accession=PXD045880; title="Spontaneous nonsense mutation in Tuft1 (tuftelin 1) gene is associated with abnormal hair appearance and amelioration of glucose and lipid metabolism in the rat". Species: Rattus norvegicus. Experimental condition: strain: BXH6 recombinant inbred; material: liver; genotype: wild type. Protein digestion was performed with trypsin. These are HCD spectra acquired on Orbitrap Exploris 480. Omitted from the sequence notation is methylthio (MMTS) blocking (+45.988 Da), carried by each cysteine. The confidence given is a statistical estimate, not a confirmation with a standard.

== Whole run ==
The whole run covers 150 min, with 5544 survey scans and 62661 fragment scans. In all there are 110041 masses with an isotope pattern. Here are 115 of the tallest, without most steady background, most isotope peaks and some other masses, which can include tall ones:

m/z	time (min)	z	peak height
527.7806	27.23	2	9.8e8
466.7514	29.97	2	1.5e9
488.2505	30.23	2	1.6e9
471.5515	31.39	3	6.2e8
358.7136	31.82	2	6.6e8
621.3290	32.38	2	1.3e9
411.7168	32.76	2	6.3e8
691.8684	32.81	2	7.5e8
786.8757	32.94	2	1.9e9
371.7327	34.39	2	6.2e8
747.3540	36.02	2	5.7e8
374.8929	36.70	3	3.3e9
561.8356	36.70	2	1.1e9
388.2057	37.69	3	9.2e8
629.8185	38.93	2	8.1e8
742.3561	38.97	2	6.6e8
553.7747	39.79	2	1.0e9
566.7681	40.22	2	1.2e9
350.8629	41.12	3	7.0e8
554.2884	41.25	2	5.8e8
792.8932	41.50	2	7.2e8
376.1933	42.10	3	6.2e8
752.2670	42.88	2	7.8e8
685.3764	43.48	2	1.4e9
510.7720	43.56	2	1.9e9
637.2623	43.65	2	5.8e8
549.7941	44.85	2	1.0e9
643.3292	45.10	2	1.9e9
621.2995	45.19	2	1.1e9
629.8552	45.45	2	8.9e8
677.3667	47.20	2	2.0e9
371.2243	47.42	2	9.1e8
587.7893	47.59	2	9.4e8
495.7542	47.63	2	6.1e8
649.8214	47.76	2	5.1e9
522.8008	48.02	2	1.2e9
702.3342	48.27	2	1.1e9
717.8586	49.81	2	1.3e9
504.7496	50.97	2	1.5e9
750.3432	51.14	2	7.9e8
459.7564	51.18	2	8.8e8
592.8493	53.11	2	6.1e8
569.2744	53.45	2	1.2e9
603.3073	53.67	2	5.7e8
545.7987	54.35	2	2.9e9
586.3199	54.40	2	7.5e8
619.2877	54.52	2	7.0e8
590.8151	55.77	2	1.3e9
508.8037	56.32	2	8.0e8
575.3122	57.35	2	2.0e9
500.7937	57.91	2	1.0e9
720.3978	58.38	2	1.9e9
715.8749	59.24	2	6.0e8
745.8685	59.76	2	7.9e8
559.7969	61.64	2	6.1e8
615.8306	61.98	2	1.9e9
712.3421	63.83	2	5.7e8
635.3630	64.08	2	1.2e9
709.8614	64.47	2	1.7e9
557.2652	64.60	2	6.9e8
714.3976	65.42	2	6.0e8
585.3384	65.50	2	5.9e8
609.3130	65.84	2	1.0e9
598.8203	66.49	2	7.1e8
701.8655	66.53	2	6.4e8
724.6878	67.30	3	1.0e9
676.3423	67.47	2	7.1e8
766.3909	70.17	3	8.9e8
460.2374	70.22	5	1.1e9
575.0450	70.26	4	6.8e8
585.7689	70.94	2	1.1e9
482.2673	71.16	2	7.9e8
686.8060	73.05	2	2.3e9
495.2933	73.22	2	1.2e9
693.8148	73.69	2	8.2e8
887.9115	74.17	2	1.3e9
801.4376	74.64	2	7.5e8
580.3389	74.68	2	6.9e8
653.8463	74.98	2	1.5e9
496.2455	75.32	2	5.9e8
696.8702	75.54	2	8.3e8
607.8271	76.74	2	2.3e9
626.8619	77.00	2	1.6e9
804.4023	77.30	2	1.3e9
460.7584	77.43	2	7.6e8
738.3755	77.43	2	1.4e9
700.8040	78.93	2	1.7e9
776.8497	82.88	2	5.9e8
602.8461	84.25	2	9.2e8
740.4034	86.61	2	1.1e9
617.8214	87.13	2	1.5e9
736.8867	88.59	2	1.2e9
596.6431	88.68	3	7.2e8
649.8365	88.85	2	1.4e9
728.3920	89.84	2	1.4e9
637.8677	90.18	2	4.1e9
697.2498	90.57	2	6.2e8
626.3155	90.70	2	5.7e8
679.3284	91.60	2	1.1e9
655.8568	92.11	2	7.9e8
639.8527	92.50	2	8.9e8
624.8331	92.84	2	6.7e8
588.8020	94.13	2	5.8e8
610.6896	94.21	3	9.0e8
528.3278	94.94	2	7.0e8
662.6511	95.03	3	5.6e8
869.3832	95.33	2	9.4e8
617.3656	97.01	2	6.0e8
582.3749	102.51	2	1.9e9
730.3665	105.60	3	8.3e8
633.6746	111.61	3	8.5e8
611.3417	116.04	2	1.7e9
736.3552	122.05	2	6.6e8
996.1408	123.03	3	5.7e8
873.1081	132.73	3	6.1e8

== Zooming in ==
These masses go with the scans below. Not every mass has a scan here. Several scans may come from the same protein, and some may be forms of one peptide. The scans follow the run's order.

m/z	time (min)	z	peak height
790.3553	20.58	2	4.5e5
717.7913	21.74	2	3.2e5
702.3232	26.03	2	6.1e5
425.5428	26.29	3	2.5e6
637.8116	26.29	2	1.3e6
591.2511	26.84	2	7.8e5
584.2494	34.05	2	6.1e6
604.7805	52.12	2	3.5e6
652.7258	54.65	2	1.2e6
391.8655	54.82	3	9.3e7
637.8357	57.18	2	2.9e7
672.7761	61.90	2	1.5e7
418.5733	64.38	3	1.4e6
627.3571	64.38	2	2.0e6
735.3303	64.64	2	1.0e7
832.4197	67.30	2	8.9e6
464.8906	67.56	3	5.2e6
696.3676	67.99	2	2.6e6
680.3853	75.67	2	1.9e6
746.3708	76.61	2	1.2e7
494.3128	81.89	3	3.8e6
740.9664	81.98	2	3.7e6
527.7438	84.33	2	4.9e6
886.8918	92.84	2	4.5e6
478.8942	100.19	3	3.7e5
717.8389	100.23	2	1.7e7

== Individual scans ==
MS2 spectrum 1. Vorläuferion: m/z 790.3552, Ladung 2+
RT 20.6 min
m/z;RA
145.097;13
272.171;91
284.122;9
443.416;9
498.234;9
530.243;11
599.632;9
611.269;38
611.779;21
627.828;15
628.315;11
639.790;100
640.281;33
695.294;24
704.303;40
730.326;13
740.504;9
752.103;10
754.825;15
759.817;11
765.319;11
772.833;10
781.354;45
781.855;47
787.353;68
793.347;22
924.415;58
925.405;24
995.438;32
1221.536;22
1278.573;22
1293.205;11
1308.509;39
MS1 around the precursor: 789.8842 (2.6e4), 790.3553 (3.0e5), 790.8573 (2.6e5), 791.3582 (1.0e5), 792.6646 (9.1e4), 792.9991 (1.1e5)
Interpretation: ATEGPEAHGAEEEPR - very strong
Source protein: STE20-like serine/threonine-protein kinase (Slk, O08815)
Marked peaks: y12^2 = 639.790, y2 = 272.171, y7 = 787.353, y8 = 924.415, p-H2O^2 isotope = 781.855, p-H2O^2 = 781.354, y13^2 = 704.303, b13 = 1308.509, y11^2 = 611.269, y9 = 995.438, y13-H2O^2 = 695.294, b8 = 793.347, y12 = 1278.573, y11 = 1221.536, y14^2 = 754.825, a2 = 145.097, y6 = 730.326, y4 = 530.243, y9^2 = 498.234, b3-H2O = 284.122

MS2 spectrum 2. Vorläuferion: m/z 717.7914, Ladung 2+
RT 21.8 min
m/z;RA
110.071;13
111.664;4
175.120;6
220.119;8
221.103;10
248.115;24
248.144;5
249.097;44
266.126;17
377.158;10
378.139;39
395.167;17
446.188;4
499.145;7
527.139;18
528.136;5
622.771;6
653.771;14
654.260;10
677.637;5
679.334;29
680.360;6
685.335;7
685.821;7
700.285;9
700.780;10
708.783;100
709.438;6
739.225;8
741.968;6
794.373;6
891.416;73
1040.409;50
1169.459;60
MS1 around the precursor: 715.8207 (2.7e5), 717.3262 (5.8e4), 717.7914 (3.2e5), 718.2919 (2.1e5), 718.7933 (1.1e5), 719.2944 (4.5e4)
Interpretation: QHECPDSAGTSTR - very strong
Source protein: Solute carrier family 23 member 1 (Slc23a1, Q9WTW7)
Marked peaks: p-H2O^2 = 708.783, y9 = 891.416, y11 = 1169.459, y10 = 1040.409, b2-NH3 = 249.097, b3-NH3 = 378.139, y7 = 679.334, b2-H2O = 248.115, b4-NH3 = 527.139, b2 = 266.126, b3 = 395.167, y12^2 = 653.771, H immonium = 110.071, b3-H2O = 377.158, b6-NH3 = 739.225, y1 = 175.120, y8 = 794.373

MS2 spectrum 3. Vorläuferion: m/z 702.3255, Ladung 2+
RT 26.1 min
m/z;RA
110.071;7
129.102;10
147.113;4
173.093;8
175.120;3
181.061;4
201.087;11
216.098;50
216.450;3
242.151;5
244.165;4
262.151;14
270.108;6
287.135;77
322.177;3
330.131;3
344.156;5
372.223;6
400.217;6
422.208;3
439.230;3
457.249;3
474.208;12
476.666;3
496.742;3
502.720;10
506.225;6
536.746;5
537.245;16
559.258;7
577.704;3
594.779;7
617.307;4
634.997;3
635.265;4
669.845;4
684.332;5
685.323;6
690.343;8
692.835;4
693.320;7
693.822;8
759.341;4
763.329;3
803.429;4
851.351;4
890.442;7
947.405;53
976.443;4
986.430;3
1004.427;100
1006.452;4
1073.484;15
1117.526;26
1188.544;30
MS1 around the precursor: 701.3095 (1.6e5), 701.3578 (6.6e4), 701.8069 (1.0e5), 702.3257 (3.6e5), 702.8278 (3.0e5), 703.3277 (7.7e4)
Interpretation: SQALGPSQEEDSR - very strong
Source protein: RCG45278, isoform CRA_a (Jcad, A6K9F8)
Marked peaks: y9 = 1004.427, b3 = 287.135, y8 = 947.405, b2 = 216.098, y11 = 1188.544, y10 = 1117.526, y2 = 262.151, y8^2 = 474.208, y9^2 = 502.720, p-NH3^2 = 693.822, p-H2O^2 = 693.320, y10^2 = 559.258, y11^2 = 594.779, a4 = 372.223, b3-NH3 = 270.108, y4 = 506.225, b4 = 400.217, internal-ALG = 242.151, y5 = 635.265, b5 = 457.249, y6 = 763.329, y9-H2O = 986.430, b5-H2O = 439.230, y1 = 175.120

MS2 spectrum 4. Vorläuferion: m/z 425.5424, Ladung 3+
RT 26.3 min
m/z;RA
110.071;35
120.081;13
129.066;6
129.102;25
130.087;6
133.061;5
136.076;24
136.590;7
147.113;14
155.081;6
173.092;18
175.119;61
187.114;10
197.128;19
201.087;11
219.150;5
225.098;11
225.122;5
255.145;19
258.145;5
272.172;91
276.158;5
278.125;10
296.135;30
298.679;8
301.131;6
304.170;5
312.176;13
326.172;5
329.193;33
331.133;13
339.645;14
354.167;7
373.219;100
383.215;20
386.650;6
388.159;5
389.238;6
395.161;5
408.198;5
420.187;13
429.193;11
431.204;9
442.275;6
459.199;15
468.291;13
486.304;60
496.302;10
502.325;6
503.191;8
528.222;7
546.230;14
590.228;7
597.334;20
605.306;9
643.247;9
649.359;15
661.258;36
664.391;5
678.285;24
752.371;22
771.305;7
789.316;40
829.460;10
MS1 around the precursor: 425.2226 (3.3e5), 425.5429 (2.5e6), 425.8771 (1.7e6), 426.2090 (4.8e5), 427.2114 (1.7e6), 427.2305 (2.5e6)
Interpretation: ASHYSDQLTPR - very strong
Source protein: Protein transport protein sec16 (Sec16a, A0A8I5ZTA3)
Marked peaks: y3 = 373.219, y2 = 272.172, y1 = 175.119, y4 = 486.304, b7 = 789.316, b6 = 661.258, H immonium = 110.071, b3 = 296.135, Y immonium = 136.076, y5-NH3 = 597.334, y2-NH3 = 255.145, b4 = 459.199, b5 = 546.230, b6^2 = 331.133, y4-H2O = 468.291, internal-SH = 225.098, y3^2 = 187.114, b3-H2O = 278.125, b6-H2O = 643.247, a4 = 431.204, y5-H2O^2 = 298.679, internal-HYSD = 503.191, y2^2 = 136.590, b7-H2O = 771.305, b5-H2O = 528.222, internal-HY = 301.131, b7-NH3^2 = 386.650, b7^2 = 395.161, internal-SHY = 388.159

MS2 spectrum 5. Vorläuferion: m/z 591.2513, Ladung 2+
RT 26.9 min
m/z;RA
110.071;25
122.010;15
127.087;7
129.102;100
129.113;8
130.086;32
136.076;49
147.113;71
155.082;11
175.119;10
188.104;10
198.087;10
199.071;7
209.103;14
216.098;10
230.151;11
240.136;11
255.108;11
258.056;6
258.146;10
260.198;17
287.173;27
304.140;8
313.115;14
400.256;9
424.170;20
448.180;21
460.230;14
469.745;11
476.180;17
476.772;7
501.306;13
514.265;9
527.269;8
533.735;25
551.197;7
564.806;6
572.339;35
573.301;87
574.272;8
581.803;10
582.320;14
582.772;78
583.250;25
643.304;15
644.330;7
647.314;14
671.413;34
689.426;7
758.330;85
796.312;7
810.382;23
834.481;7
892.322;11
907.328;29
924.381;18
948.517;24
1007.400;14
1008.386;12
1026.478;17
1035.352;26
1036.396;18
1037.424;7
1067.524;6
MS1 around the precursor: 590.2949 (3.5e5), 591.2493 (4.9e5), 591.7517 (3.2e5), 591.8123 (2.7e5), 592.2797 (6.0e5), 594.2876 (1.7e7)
Interpretation: DRIEEDCQK - very strong
Source protein: Myeloid differentiation primary response protein MyD88 (Myd88, Q6Y1S1)
Marked peaks: y1-H2O = 129.102, b6 = 758.330, y1 = 147.113, y1-NH3 = 130.086, b7 = 907.328, y8^2 = 533.735, y3 = 424.170, b5 = 643.304, b2-NH3 = 255.108, y2-NH3 = 258.146, b4 = 514.265, R immonium = 129.113

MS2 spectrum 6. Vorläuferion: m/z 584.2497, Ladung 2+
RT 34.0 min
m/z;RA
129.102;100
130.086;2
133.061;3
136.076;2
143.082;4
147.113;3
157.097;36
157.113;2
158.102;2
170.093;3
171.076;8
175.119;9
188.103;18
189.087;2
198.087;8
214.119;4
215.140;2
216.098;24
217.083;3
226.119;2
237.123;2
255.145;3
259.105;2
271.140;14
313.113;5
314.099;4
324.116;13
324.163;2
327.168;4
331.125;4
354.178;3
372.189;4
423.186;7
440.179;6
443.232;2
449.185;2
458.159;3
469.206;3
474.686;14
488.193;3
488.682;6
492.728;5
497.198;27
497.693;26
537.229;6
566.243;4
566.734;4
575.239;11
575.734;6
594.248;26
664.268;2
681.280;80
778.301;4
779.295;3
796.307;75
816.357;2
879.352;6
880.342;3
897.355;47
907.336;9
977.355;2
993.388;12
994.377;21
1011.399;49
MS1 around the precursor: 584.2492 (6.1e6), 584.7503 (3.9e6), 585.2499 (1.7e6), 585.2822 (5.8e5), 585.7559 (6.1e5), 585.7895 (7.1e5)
Interpretation: GVNTDSGNVCR - very strong
Source protein: Xaa-Pro dipeptidase (Pepd, Q5I0D7)
Marked peaks: a2 = 129.102, y6 = 681.280, y7 = 796.307, y9 = 1011.399, y8 = 897.355, b2 = 157.097, y9-H2O^2 = 497.198, y5 = 594.248, y9-NH3^2 = 497.693, internal-NT = 216.098, y9-NH3 = 994.377, internal-NT-CO = 188.103, b3 = 271.140, y2 = 324.116, b10 = 993.388, p-H2O^2 = 575.239, y1 = 175.119, internal-NT-H2O = 198.087, y3 = 423.186, p-NH3^2 = 575.734, y4 = 537.229, y8-H2O = 879.352, y8-H2O^2 = 440.179, internal-NTD-H2O = 313.113, internal-NTD = 331.125, internal-VN = 214.119, b4 = 372.189, y7-H2O = 778.301, internal-TD = 217.083, b4-H2O = 354.178, b5-H2O = 469.206, internal-TD-CO = 189.087, y8^2 = 449.185, b2 isotope = 158.102, internal-SGN = 259.105

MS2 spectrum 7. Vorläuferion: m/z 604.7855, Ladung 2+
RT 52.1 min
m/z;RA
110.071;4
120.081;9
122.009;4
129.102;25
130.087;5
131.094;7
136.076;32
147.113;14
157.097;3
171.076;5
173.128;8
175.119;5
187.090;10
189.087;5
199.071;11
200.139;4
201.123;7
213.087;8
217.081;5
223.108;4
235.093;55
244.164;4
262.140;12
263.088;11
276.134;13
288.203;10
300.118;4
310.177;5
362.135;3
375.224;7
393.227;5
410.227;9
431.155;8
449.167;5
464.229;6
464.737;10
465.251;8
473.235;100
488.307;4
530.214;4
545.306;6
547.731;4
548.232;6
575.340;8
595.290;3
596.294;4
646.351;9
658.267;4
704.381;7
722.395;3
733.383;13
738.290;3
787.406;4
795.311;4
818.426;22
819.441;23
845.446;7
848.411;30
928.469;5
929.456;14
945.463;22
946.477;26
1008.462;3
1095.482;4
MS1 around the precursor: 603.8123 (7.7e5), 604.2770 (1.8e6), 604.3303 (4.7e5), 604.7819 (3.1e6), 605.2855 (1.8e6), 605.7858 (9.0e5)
Interpretation: CLQNESLIDK - very strong
Source protein: Protein transport protein sec16 (Sec16a, A0A8I5ZTA3)
Marked peaks: a2 = 235.093, y8 = 946.477, y1-H2O = 129.102, y7 = 818.426, y8-NH3 = 929.456, y1 = 147.113, y2 = 262.140, b2 = 263.088, y8-H2O^2 = 464.737, y5 = 575.340, y3 = 375.224, y6 = 704.381, y1-NH3 = 130.087, y8-H2O = 928.469, y4 = 488.307, a1 = 122.009

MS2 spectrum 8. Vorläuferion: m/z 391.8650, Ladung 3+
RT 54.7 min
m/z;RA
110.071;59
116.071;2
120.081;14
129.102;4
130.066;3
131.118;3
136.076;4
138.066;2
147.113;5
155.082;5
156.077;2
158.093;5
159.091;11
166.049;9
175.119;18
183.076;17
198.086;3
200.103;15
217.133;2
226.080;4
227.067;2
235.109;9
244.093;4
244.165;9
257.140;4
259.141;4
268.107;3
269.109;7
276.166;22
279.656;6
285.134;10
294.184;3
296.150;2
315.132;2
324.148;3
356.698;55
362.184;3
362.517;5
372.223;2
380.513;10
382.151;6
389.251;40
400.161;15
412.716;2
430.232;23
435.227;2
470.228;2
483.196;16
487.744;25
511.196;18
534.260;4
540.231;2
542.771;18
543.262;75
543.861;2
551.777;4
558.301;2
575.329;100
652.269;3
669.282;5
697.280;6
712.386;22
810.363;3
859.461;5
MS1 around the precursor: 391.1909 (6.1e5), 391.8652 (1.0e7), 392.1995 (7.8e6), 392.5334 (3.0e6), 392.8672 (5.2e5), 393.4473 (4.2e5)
Interpretation: AQDFHWLTR - very strong
Source protein: 2-hydroxyacyl-CoA lyase 1 (Hacl1, Q8CHM7)
Marked peaks: y4 = 575.329, y8-NH3^2 = 543.262, H immonium = 110.071, y5^2 = 356.698, y3 = 389.251, y7^2 = 487.744, y6^2 = 430.232, y2 = 276.166, y5 = 712.386, y8-H2O^2 = 542.771, y1 = 175.119, b2-NH3 = 183.076, internal-DFH = 400.161, b2 = 200.103, F immonium = 120.081, W immonium = 159.091, internal-FH = 285.134, y4-NH3^2 = 279.656, y1-NH3 = 158.093, y6 = 859.461, y2-NH3 = 259.141, internal-FH-CO = 257.140, y8^2 = 551.777, internal-QD = 244.093, internal-HW = 324.148, internal-HW-CO = 296.150, y3-NH3 = 372.223, y4-NH3 = 558.301, b3 = 315.132

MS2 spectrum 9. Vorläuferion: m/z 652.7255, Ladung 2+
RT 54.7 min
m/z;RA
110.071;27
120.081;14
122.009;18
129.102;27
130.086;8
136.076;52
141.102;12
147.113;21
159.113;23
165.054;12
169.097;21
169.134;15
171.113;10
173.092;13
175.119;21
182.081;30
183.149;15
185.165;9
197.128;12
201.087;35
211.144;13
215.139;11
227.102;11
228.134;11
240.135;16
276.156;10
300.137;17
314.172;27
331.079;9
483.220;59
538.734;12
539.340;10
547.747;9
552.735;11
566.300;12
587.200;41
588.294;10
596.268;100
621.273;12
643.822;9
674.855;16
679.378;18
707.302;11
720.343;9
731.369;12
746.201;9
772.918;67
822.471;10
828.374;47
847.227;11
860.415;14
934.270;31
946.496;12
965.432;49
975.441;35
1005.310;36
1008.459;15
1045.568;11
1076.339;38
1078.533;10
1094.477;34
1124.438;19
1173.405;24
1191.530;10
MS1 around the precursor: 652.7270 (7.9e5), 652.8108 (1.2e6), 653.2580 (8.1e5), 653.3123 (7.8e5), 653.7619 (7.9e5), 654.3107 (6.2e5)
Interpretation: MPAASTCCGDEK - very strong
Source protein: Protein transport protein sec16 (Sec16a, A0A8I5ZTA3)
Marked peaks: y11^2 = 587.200, y10 = 1076.339, y9 = 1005.310, y8 = 934.270, y1-H2O = 129.102, y11 = 1173.405, y1 = 147.113, b3 = 300.137, y2 = 276.156, y6 = 746.201, y1-NH3 = 130.086

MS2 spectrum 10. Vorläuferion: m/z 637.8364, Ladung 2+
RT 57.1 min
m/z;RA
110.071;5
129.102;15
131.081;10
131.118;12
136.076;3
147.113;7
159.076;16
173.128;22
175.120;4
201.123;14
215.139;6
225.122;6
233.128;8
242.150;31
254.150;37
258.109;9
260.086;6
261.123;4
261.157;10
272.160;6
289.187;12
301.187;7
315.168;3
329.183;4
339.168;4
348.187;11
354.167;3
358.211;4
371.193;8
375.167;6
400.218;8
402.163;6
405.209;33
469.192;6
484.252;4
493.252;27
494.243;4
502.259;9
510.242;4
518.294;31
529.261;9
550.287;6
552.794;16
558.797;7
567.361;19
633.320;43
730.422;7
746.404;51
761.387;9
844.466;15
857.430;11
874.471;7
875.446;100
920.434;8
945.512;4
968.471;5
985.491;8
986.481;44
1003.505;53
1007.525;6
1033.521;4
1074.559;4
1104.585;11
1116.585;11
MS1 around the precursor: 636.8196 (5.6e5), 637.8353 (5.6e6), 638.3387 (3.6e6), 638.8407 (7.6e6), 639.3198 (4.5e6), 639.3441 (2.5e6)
Interpretation: ASLQELDLGSNK - very strong
Source protein: Ribonuclease inhibitor (Rnh1, P29315)
Marked peaks: y8 = 875.446, y9 = 1003.505, y7 = 746.404, y9-NH3 = 986.481, y6 = 633.320, b3-H2O = 254.150, y4 = 405.209, y5 = 518.294, internal-LQ = 242.150, y9-H2O^2 = 493.252, internal-SL-CO = 173.128, b2 = 159.076, y1-H2O = 129.102, internal-SL = 201.123, y3 = 348.187, y10 = 1116.585, y8-H2O = 857.430, y2 = 261.157, a2 = 131.081, y9^2 = 502.259, internal-QE = 258.109, b5 = 529.261, y9-H2O = 985.491, internal-LQE = 371.193, b4 = 400.218, y1 = 147.113, y10^2 = 558.797, y10-NH3^2 = 550.287, b3 = 272.160, internal-SLQ = 329.183

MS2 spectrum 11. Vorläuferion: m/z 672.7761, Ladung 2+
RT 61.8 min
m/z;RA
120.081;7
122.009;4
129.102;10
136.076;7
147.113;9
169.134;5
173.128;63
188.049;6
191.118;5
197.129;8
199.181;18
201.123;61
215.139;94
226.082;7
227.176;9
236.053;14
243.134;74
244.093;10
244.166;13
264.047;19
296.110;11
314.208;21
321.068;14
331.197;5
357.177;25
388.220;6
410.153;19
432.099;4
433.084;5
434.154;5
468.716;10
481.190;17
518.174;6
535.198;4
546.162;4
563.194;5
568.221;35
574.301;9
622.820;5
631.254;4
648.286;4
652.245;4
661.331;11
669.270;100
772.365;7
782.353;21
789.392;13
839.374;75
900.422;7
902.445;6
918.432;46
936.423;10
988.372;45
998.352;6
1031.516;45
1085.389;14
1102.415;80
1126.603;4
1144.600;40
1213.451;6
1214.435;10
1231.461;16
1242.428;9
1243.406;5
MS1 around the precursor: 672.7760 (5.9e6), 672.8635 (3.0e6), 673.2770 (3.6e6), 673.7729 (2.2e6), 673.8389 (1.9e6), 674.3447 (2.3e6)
Interpretation: LENCGITSANCK - very strong
Source protein: Ribonuclease inhibitor (Rnh1, P29315)
Marked peaks: y6 = 669.270, a2 = 215.139, y10 = 1102.415, y8 = 839.374, b2 = 243.134, y9 = 988.372, y5 = 568.221, b3 = 357.177, y7 = 782.353, y3 = 410.153, internal-NC = 264.047, y4 = 481.190, y11 = 1231.461, internal-NCG = 321.068, y10-NH3 = 1085.389, internal-NC-CO = 236.053, y2 = 296.110, internal-EN = 244.093, y11-NH3 = 1214.435, y1-H2O = 129.102, y1 = 147.113, internal-EN-H2O = 226.082, y11-H2O = 1213.451, internal-NCGI = 434.154, b5 = 563.194, a5 = 535.198, y6-NH3 = 652.245
Probable second peptide in the scan: TVIIEQSWGSPK [z=2] - b2 = 201.123, y2 = 244.166, b3 = 314.208, y3 = 331.197, y4 = 388.220, y5 = 574.301, y6 = 661.331, y7 = 789.392, y8 = 918.432, y9 = 1031.516, y10 = 1144.600

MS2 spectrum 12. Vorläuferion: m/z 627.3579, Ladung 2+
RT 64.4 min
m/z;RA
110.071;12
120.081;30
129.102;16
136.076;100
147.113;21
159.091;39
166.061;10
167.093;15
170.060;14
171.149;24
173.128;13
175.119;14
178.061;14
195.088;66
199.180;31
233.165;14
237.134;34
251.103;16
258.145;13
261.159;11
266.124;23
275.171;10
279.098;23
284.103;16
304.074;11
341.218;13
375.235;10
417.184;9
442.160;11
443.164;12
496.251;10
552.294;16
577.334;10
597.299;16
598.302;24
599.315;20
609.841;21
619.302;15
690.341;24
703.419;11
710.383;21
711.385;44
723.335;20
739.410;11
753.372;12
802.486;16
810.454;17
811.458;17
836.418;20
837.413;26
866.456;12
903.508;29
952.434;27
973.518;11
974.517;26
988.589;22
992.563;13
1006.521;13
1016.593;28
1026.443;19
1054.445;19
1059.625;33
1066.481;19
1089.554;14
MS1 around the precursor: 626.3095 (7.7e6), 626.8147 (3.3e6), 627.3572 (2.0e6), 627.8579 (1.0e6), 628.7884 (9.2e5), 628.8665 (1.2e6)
Interpretation: GHASVVAMLLQK - very strong
Source protein: 60 kDa lysophospholipase (Aspg, O88202)
Marked peaks: b2 = 195.088, y10 = 1059.625, b3 = 266.124, y9 = 988.589, y1 = 147.113, y1-H2O = 129.102, y7 = 802.486, a2 = 167.093, y2-NH3 = 258.145, H immonium = 110.071, b8 = 753.372, b9 = 866.456, y6 = 703.419, y2 = 275.171
Probable second peptide in the scan: WNDFAEDSLR [z=2] - y1 = 175.119, y3 = 375.235, y5 = 619.302, y6 = 690.341, y7 = 837.413, y8 = 952.434, y9 = 1066.481

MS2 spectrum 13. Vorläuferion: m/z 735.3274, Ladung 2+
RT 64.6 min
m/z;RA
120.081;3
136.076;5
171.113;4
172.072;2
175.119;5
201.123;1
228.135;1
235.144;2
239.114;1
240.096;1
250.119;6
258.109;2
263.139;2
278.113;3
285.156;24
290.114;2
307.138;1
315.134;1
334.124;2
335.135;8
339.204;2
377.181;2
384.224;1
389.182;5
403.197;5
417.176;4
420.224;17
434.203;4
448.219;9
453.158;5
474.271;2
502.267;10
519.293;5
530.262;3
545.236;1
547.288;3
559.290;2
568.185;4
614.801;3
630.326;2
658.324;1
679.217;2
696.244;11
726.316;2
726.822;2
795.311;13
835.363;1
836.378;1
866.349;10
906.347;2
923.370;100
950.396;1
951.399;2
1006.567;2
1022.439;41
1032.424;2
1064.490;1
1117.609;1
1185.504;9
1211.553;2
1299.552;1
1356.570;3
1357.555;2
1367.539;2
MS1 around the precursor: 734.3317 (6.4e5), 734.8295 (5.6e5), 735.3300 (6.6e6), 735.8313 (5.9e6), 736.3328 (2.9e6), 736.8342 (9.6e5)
Interpretation: LGNYVGAVQDCER - very strong
Source protein: Small glutamine-rich tetratricopeptide repeat-containing protein alpha (Sgta, O70593)
Marked peaks: y8 = 923.370, y9 = 1022.439, b3 = 285.156, a4 = 420.224, y6 = 795.311, y5 = 696.244, y7 = 866.349, b4 = 448.219, y10 = 1185.504, internal-GNY = 335.135, internal-NY-CO = 250.119, y3 = 453.158, a5 = 519.293, y1 = 175.119, Y immonium = 136.076, b2 = 171.113, y4 = 568.185, internal-GNYV = 434.203, internal-NY = 278.113, y12 = 1356.570, b5 = 547.288, b5-NH3 = 530.262, internal-YV-CO = 235.144, internal-NYV = 377.181, y8-NH3 = 906.347, internal-GN = 172.072, internal-YV = 263.139, p-NH3^2 = 726.822, y5-NH3 = 679.217, b7-NH3 = 658.324, y11 = 1299.552, internal-VQ = 228.135

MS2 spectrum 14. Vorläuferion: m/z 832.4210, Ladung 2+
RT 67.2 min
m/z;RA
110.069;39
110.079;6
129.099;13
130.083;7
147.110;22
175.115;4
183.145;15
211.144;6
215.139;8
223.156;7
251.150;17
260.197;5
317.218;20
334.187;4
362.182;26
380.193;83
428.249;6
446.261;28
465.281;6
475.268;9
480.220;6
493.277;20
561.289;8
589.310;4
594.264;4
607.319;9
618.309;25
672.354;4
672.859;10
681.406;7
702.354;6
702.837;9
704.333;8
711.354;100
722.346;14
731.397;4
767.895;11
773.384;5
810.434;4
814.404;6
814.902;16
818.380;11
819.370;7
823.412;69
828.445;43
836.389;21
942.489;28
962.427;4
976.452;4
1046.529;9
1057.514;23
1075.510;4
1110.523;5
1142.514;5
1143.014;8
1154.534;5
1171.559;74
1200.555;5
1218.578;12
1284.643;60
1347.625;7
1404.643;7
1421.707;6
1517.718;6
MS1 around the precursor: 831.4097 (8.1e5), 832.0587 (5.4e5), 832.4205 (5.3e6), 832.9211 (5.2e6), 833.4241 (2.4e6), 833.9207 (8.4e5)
Interpretation: ELHLNDNPLGDEGLK - very strong
Source protein: Ribonuclease inhibitor (Rnh1, P29315)
Marked peaks: y13^2 = 711.354, b3 = 380.193, y11 = 1171.559, p-H2O^2 = 823.412, y12 = 1284.643, y8 = 828.445, y4 = 446.261, y9 = 942.489, b3-H2O = 362.182, y6 = 618.309, y10 = 1057.514, b7 = 836.389, b4 = 493.277, y3 = 317.218, internal-LH = 251.150, b6 = 722.346, b11 = 1218.578, y14^2 = 767.895, b7-H2O = 818.380, b5 = 607.319, b4-H2O = 475.268, b9 = 1046.529, y5 = 561.289, b6-H2O = 704.333, a2 = 215.139, b7-NH3 = 819.370, b13 = 1404.643, internal-LH-CO = 223.156, b12 = 1347.625, y13 = 1421.707, b14 = 1517.718, internal-PL = 211.144, y13-H2O^2 = 702.354, a4 = 465.281, internal-HLND = 480.220, y4-H2O = 428.249, y11-NH3 = 1154.534, y2 = 260.197, b11-H2O = 1200.555, y7 = 731.397, b5-H2O = 589.310, y8-H2O = 810.434

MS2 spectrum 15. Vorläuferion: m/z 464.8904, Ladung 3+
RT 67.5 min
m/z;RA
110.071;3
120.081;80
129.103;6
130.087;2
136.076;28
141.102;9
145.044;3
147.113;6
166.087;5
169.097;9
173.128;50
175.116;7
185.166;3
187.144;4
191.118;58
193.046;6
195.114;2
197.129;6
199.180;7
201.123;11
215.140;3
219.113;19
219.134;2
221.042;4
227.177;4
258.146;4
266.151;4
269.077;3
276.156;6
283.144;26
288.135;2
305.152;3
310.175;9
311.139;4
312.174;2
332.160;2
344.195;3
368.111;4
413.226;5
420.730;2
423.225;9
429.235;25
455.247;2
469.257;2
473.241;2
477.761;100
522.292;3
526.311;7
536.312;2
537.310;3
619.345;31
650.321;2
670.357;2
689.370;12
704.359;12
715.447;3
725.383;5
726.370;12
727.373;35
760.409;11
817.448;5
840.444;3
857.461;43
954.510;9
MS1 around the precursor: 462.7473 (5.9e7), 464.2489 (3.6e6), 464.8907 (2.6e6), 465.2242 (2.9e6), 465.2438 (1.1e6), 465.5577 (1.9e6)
Interpretation: AFCAPPAYLTHR - very strong
Source protein: NADH dehydrogenase [ubiquinone] 1 beta subcomplex subunit 9 (Ndufb9, B5DER0)
Marked peaks: y8^2 = 477.761, F immonium = 120.081, a2 = 191.118, y7 = 857.461, Y immonium = 136.076, y7^2 = 429.235, b2 = 219.113, y5 = 689.370, y6 = 760.409, internal-AP-CO = 141.102, y8 = 954.510, internal-AP = 169.097, y4 = 526.311, y1 = 175.116, internal-CA-CO = 193.046, internal-LT-H2O = 197.129, y3 = 413.226, internal-CA = 221.042, internal-APP = 266.151, b3 = 368.111, internal-LT-CO = 187.144, y7-NH3 = 840.444, H immonium = 110.071, internal-LT = 215.140, internal-PAY = 332.160, y7-NH3^2 = 420.730, internal-PP = 195.114, y8-NH3^2 = 469.257, y2 = 312.174

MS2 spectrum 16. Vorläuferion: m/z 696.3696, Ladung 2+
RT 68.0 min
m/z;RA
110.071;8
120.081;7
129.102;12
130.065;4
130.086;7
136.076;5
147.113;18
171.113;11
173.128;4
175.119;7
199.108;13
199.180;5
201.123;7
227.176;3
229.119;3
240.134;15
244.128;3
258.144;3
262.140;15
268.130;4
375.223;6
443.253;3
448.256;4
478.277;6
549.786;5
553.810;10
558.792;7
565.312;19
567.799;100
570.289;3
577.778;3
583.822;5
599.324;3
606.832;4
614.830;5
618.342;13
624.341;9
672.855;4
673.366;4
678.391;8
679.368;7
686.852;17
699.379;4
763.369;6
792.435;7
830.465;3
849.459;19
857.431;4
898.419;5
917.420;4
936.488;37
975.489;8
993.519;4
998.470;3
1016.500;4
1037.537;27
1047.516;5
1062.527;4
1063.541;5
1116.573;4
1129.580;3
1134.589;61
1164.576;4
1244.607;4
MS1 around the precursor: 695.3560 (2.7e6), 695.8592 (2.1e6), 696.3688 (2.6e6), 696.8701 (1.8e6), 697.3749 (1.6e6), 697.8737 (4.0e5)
Interpretation: GSLPTSGNISGFVR - very strong
Source protein: Dual E2 ubiquitin-conjugating enzyme/E3 ubiquitin-protein ligase BIRC6 (Birc6, A0A0G2JZ53)
Marked peaks: y11^2 = 567.799, y11 = 1134.589, y9 = 936.488, y10 = 1037.537, y8 = 849.459, y5 = 565.312, b3-H2O = 240.134, internal-PT = 199.108, internal-PT-CO = 171.113, y12^2 = 624.341, y6 = 678.391, y11-H2O^2 = 558.792, F immonium = 120.081, internal-SL = 201.123, y7 = 792.435, y1 = 175.119, y4 = 478.277, internal-SL-CO = 173.128, y11-H2O = 1116.573, internal-PTSGNI = 570.289, b3 = 258.144

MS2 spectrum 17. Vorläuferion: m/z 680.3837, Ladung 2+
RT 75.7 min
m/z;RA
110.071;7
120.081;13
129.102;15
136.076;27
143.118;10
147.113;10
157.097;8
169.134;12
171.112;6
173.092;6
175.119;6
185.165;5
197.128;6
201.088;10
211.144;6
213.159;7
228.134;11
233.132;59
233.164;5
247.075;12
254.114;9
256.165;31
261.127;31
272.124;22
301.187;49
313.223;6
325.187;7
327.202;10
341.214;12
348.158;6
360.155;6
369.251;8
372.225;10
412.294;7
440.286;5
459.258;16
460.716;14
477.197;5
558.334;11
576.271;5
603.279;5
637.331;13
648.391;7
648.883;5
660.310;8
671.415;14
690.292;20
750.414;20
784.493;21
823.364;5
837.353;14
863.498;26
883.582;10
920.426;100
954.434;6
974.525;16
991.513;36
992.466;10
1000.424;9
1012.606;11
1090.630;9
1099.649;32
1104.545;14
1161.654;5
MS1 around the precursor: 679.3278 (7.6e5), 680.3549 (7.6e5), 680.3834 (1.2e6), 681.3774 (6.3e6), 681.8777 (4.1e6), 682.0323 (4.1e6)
Interpretation: M(ox)LSEVLLVSAPGK - very strong
Source protein: Mevalonate kinase (Mvk, P17256)
Marked peaks: a2 = 233.132, y3 = 301.187, y11 = 1099.649, b2 = 261.127, y8 = 784.493, y5 = 459.258, y1-H2O = 129.102, y7 = 671.415, y6 = 558.334, y10 = 1012.606, y1 = 147.113, y4 = 372.225, y7-H2O^2 = 327.202, b2-CH4SO = 197.128, b3 = 348.158, b5 = 576.271, b4 = 477.197
Probable second peptide in the scan: EAAVQLINNYVK [z=2] - b2 = 201.088, b3 = 272.124, y5 = 637.331, y6 = 750.414, y7 = 863.498, y9 = 1090.630

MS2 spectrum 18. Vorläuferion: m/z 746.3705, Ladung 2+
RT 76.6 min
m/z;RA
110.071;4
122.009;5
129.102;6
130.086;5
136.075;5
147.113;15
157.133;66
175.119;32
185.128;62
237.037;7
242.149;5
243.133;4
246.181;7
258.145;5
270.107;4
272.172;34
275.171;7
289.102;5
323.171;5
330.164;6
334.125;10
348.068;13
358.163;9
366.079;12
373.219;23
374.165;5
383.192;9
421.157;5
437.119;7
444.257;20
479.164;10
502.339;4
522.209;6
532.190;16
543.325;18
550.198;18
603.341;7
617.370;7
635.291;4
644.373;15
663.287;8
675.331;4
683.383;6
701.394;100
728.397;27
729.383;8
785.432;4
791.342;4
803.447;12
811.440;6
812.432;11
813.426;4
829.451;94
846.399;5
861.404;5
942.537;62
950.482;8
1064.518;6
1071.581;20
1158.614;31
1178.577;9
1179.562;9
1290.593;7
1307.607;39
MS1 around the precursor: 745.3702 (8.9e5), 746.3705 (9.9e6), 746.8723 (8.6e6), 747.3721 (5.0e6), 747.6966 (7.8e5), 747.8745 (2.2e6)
Interpretation: ALCSELQGTVATPR - very strong
Source protein: Mannose-binding protein C (Mbl2, P08661)
Marked peaks: y7 = 701.394, y8 = 829.451, a2 = 157.133, y9 = 942.537, b2 = 185.128, y12 = 1307.607, y2 = 272.172, y1 = 175.119, y11 = 1158.614, y3 = 373.219, y4 = 444.257, y10 = 1071.581, y5 = 543.325, b5 = 550.198, b5-H2O = 532.190, y6 = 644.373, internal-CSE-H2O = 348.068, internal-CSE = 366.079, y8-NH3 = 812.432, b3 = 334.125, internal-LCSE = 479.164, b6 = 663.287, internal-CS = 237.037, y8-H2O = 811.440, a5 = 522.209, internal-SEL = 330.164, y7-H2O = 683.383, internal-GTV = 258.145, b4 = 421.157, internal-LQ = 242.149, internal-EL = 243.133, a6 = 635.291, b7 = 791.342

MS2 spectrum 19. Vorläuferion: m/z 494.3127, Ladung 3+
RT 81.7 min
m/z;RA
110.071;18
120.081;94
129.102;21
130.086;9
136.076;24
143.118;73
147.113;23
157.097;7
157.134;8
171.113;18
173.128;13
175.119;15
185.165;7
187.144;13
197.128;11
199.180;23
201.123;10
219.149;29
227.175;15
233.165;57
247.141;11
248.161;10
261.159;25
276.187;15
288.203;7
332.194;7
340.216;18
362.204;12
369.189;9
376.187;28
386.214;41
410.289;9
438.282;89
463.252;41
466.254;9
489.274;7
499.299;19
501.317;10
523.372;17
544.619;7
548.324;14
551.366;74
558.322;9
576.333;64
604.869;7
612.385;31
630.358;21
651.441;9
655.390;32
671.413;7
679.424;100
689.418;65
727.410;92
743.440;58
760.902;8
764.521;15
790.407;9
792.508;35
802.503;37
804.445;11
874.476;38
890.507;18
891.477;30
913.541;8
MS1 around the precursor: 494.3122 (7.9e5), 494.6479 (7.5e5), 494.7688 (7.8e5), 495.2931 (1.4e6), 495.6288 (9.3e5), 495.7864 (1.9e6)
Interpretation: RLPALQILLTNTK - very strong
Source protein: Mevalonate kinase (Mvk, P17256)
Marked peaks: b6 = 679.424, b4 = 438.282, b5 = 551.366, y6 = 689.418, y5 = 576.333, y4 = 463.252, y7 = 802.503, b7 = 792.508, y1 = 147.113, y1-H2O = 129.102, b6^2 = 340.216, a5 = 523.372, b5^2 = 276.187, b3-H2O^2 = 175.119, y3 = 362.204, y2 = 248.161, y5-H2O = 558.322, y1-NH3 = 130.086, a4 = 410.289, y8-NH3 = 913.541, y6-H2O = 671.413

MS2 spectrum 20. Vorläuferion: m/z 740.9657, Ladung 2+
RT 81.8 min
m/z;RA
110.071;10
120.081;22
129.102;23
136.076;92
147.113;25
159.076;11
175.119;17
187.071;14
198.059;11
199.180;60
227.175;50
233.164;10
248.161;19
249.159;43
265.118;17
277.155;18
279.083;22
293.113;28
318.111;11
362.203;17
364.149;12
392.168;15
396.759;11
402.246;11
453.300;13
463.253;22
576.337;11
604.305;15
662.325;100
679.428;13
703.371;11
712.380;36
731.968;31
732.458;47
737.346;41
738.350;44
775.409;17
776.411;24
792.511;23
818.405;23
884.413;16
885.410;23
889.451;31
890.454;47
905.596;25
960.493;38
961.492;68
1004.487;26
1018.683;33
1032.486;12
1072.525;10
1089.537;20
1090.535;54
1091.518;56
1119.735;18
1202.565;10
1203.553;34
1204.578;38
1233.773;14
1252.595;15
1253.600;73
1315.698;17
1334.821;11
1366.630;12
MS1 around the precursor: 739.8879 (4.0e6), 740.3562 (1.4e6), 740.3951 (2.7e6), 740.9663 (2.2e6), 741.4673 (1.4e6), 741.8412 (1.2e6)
Same neutral mass as scan 19, in a different charge state and at about the same time. Recurring here: that scan's b6, b7, y1, y2, y3, y4 and y5.
Interpretation: RLPALQILLTNTK - very strong
Source protein: Mevalonate kinase (Mvk, P17256)
Marked peaks: p-NH3^2 = 732.458, b9 = 1018.683, p-H2O^2 = 731.968, b8 = 905.596, y1 = 147.113, y1-H2O = 129.102, b7 = 792.511, y4 = 463.253, y2 = 248.161, b10 = 1119.735, y3 = 362.203, b11 = 1233.773, b6 = 679.428, b8^2 = 453.300, b12 = 1334.821, b7^2 = 396.759, y5 = 576.337
Probable second peptide in the scan: LLYEANLPENFR [z=2] - y1 = 175.119, b2 = 227.175, y5 = 662.325, y6 = 775.409, y7 = 889.451, y8 = 960.493, y9 = 1089.537, y10 = 1252.595

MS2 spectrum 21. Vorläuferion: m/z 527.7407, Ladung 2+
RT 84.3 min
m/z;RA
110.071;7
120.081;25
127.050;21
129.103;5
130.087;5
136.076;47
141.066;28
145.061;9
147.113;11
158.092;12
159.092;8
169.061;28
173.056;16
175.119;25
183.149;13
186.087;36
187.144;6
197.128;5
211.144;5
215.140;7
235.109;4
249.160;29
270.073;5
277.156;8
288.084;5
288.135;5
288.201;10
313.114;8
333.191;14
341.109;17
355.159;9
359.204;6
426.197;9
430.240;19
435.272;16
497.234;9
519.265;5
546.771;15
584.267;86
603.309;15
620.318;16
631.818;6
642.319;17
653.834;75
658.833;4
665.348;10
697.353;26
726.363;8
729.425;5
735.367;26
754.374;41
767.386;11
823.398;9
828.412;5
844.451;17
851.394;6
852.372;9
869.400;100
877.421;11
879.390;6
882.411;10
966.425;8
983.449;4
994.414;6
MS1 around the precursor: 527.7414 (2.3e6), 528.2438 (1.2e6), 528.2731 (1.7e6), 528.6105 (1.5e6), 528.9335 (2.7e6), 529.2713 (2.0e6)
Interpretation: GDDFTWWK - strong
Source protein: AFG3 (ATPase family gene 3)-like 1 (Afg3l1, A0A8I6GMC1)
Marked peaks: F immonium = 120.081, y4 = 620.318, b2 = 173.056, y2 = 333.191, y1 = 147.113, y5 = 767.386, y6 = 882.411, a2 = 145.061, W immonium = 159.092, b3-H2O = 270.073, y3 = 519.265, b3 = 288.084, y1-NH3 = 130.087, y1-H2O = 129.103

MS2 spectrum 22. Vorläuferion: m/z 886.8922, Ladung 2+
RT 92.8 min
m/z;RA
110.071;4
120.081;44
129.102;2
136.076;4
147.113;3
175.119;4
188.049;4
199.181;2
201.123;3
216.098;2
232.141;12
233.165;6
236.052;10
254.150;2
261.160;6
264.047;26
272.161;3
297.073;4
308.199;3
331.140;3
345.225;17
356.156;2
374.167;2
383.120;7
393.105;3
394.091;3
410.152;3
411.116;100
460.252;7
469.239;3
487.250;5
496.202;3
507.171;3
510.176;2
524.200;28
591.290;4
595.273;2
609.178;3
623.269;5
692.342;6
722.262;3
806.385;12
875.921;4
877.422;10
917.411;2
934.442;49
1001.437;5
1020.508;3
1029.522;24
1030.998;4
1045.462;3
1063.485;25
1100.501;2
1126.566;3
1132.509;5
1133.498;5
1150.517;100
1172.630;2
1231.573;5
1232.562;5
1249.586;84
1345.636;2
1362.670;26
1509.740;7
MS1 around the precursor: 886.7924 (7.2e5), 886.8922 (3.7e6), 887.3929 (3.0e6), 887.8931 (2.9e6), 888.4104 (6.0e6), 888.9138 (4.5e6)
Interpretation: NCFIVSEGANTMDIGR - very strong
Source protein: 2-hydroxyacyl-CoA lyase 1 (Hacl1, Q8CHM7)
Marked peaks: b3 = 411.116, y11 = 1150.517, y12 = 1249.586, y9 = 934.442, F immonium = 120.081, b4 = 524.200, b2 = 264.047, y13 = 1362.670, y10 = 1063.485, y3 = 345.225, y2 = 232.141, y7 = 806.385, a2 = 236.052, y8 = 877.422, a3 = 383.120, y14 = 1509.740, y4 = 460.252, y6 = 692.342, internal-FI = 261.160, internal-FI-CO = 233.165, y12-NH3 = 1232.562, y12-H2O = 1231.573, y11-H2O = 1132.509, y11-NH3 = 1133.498, b5 = 623.269, y5 = 591.290, internal-CF = 297.073, y1 = 175.119, a4 = 496.202, b4-NH3 = 507.171, b3-NH3 = 394.091, b3-H2O = 393.105, a5 = 595.273, internal-NT = 216.098, y9-NH3 = 917.411, y13-NH3 = 1345.636

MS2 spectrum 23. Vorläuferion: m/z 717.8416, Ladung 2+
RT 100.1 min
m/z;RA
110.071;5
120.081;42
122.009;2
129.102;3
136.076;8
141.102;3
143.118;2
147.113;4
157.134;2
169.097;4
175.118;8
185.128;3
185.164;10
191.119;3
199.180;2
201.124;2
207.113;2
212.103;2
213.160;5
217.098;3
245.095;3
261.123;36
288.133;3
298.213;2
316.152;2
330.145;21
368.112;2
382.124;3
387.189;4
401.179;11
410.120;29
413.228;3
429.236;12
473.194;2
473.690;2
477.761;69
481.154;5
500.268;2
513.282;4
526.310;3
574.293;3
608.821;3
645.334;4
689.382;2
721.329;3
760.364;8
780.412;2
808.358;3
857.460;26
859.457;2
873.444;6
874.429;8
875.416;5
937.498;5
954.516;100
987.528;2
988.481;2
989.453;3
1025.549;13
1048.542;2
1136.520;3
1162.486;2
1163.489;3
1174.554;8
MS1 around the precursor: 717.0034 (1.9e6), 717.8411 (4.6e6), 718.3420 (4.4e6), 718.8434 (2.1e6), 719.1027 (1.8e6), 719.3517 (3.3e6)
Relative to scan 15, the neutral mass is about 42.02 Da heavier. Recurring here: scan 15's y1, y3, y4, y5, y7, y7^2, y8 and y8^2. Shifted by that mass: scan 15's b3 to 410.120.
Interpretation: (ac)-AFCAPPAYLTHR - very strong
Source protein: NADH dehydrogenase [ubiquinone] 1 beta subcomplex subunit 9 (Ndufb9, B5DER0)
Marked peaks: y8 = 954.516, y8^2 = 477.761, F immonium = 120.081, b2 = 261.123, b3 = 410.120, y7 = 857.460, y9 = 1025.549, y7^2 = 429.236, y10 = 1174.554, Y immonium = 136.076, y1 = 175.118, b4 = 481.154, y8-NH3 = 937.498, H immonium = 110.071, y9^2 = 513.282, internal-AP = 169.097, internal-AP-CO = 141.102, a3 = 382.124, y4 = 526.310, y3 = 413.228, y5 = 689.382, internal-FCA = 368.112

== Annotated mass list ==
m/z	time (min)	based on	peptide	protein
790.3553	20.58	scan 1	ATEGPEAHGAEEEPR	Slk
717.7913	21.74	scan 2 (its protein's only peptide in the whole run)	QHECPDSAGTSTR	Slc23a1 (rests on one peptide)
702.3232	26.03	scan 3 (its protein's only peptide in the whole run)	SQALGPSQEEDSR	Jcad (rests on one peptide)
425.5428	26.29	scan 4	ASHYSDQLTPR	Sec16a
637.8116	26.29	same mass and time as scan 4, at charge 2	ASHYSDQLTPR	Sec16a
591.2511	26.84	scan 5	DRIEEDCQK	Myd88
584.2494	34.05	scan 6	GVNTDSGNVCR	Pepd
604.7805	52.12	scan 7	CLQNESLIDK	Sec16a
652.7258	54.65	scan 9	MPAASTCCGDEK	Sec16a
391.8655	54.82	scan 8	AQDFHWLTR	Hacl1
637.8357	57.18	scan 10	ASLQELDLGSNK	Rnh1
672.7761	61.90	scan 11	LENCGITSANCK	Rnh1
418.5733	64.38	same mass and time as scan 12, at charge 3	GHASVVAMLLQK	Aspg
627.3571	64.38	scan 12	GHASVVAMLLQK	Aspg
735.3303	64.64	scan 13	LGNYVGAVQDCER	Sgta
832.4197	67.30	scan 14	ELHLNDNPLGDEGLK	Rnh1
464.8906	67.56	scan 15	AFCAPPAYLTHR	Ndufb9
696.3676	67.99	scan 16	GSLPTSGNISGFVR	Birc6
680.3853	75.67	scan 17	M(ox)LSEVLLVSAPGK	Mvk
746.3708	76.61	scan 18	ALCSELQGTVATPR	Mbl2
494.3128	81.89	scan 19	RLPALQILLTNTK	Mvk
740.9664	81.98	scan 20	RLPALQILLTNTK	Mvk
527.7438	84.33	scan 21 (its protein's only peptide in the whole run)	GDDFTWWK	Afg3l1 (rests on one peptide)
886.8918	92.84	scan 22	NCFIVSEGANTMDIGR	Hacl1
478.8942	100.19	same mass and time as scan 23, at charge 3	(ac)-AFCAPPAYLTHR	Ndufb9
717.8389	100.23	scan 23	(ac)-AFCAPPAYLTHR	Ndufb9

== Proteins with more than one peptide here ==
- Scans 4, 7 and 9: 3 peptides of Protein transport protein sec16 (Sec16a, A0A8I5ZTA3). These scans cover residues 1229-1239, 1525-1534 and 1689-1700 of its 2366 residues.
- Scans 8 and 22: 2 peptides of 2-hydroxyacyl-CoA lyase 1 (Hacl1, Q8CHM7). These scans cover residues 394-409 and 570-578 of its 581 residues.
- Scans 10, 11 and 14: 3 peptides of Ribonuclease inhibitor (Rnh1, P29315). These scans cover residues 112-126, 201-212 and 222-233 of its 456 residues.
- Scans 17, 19 and 20: 2 peptides of Mevalonate kinase (Mvk, P17256). These scans cover residues 1-13 and 226-238 of its 395 residues.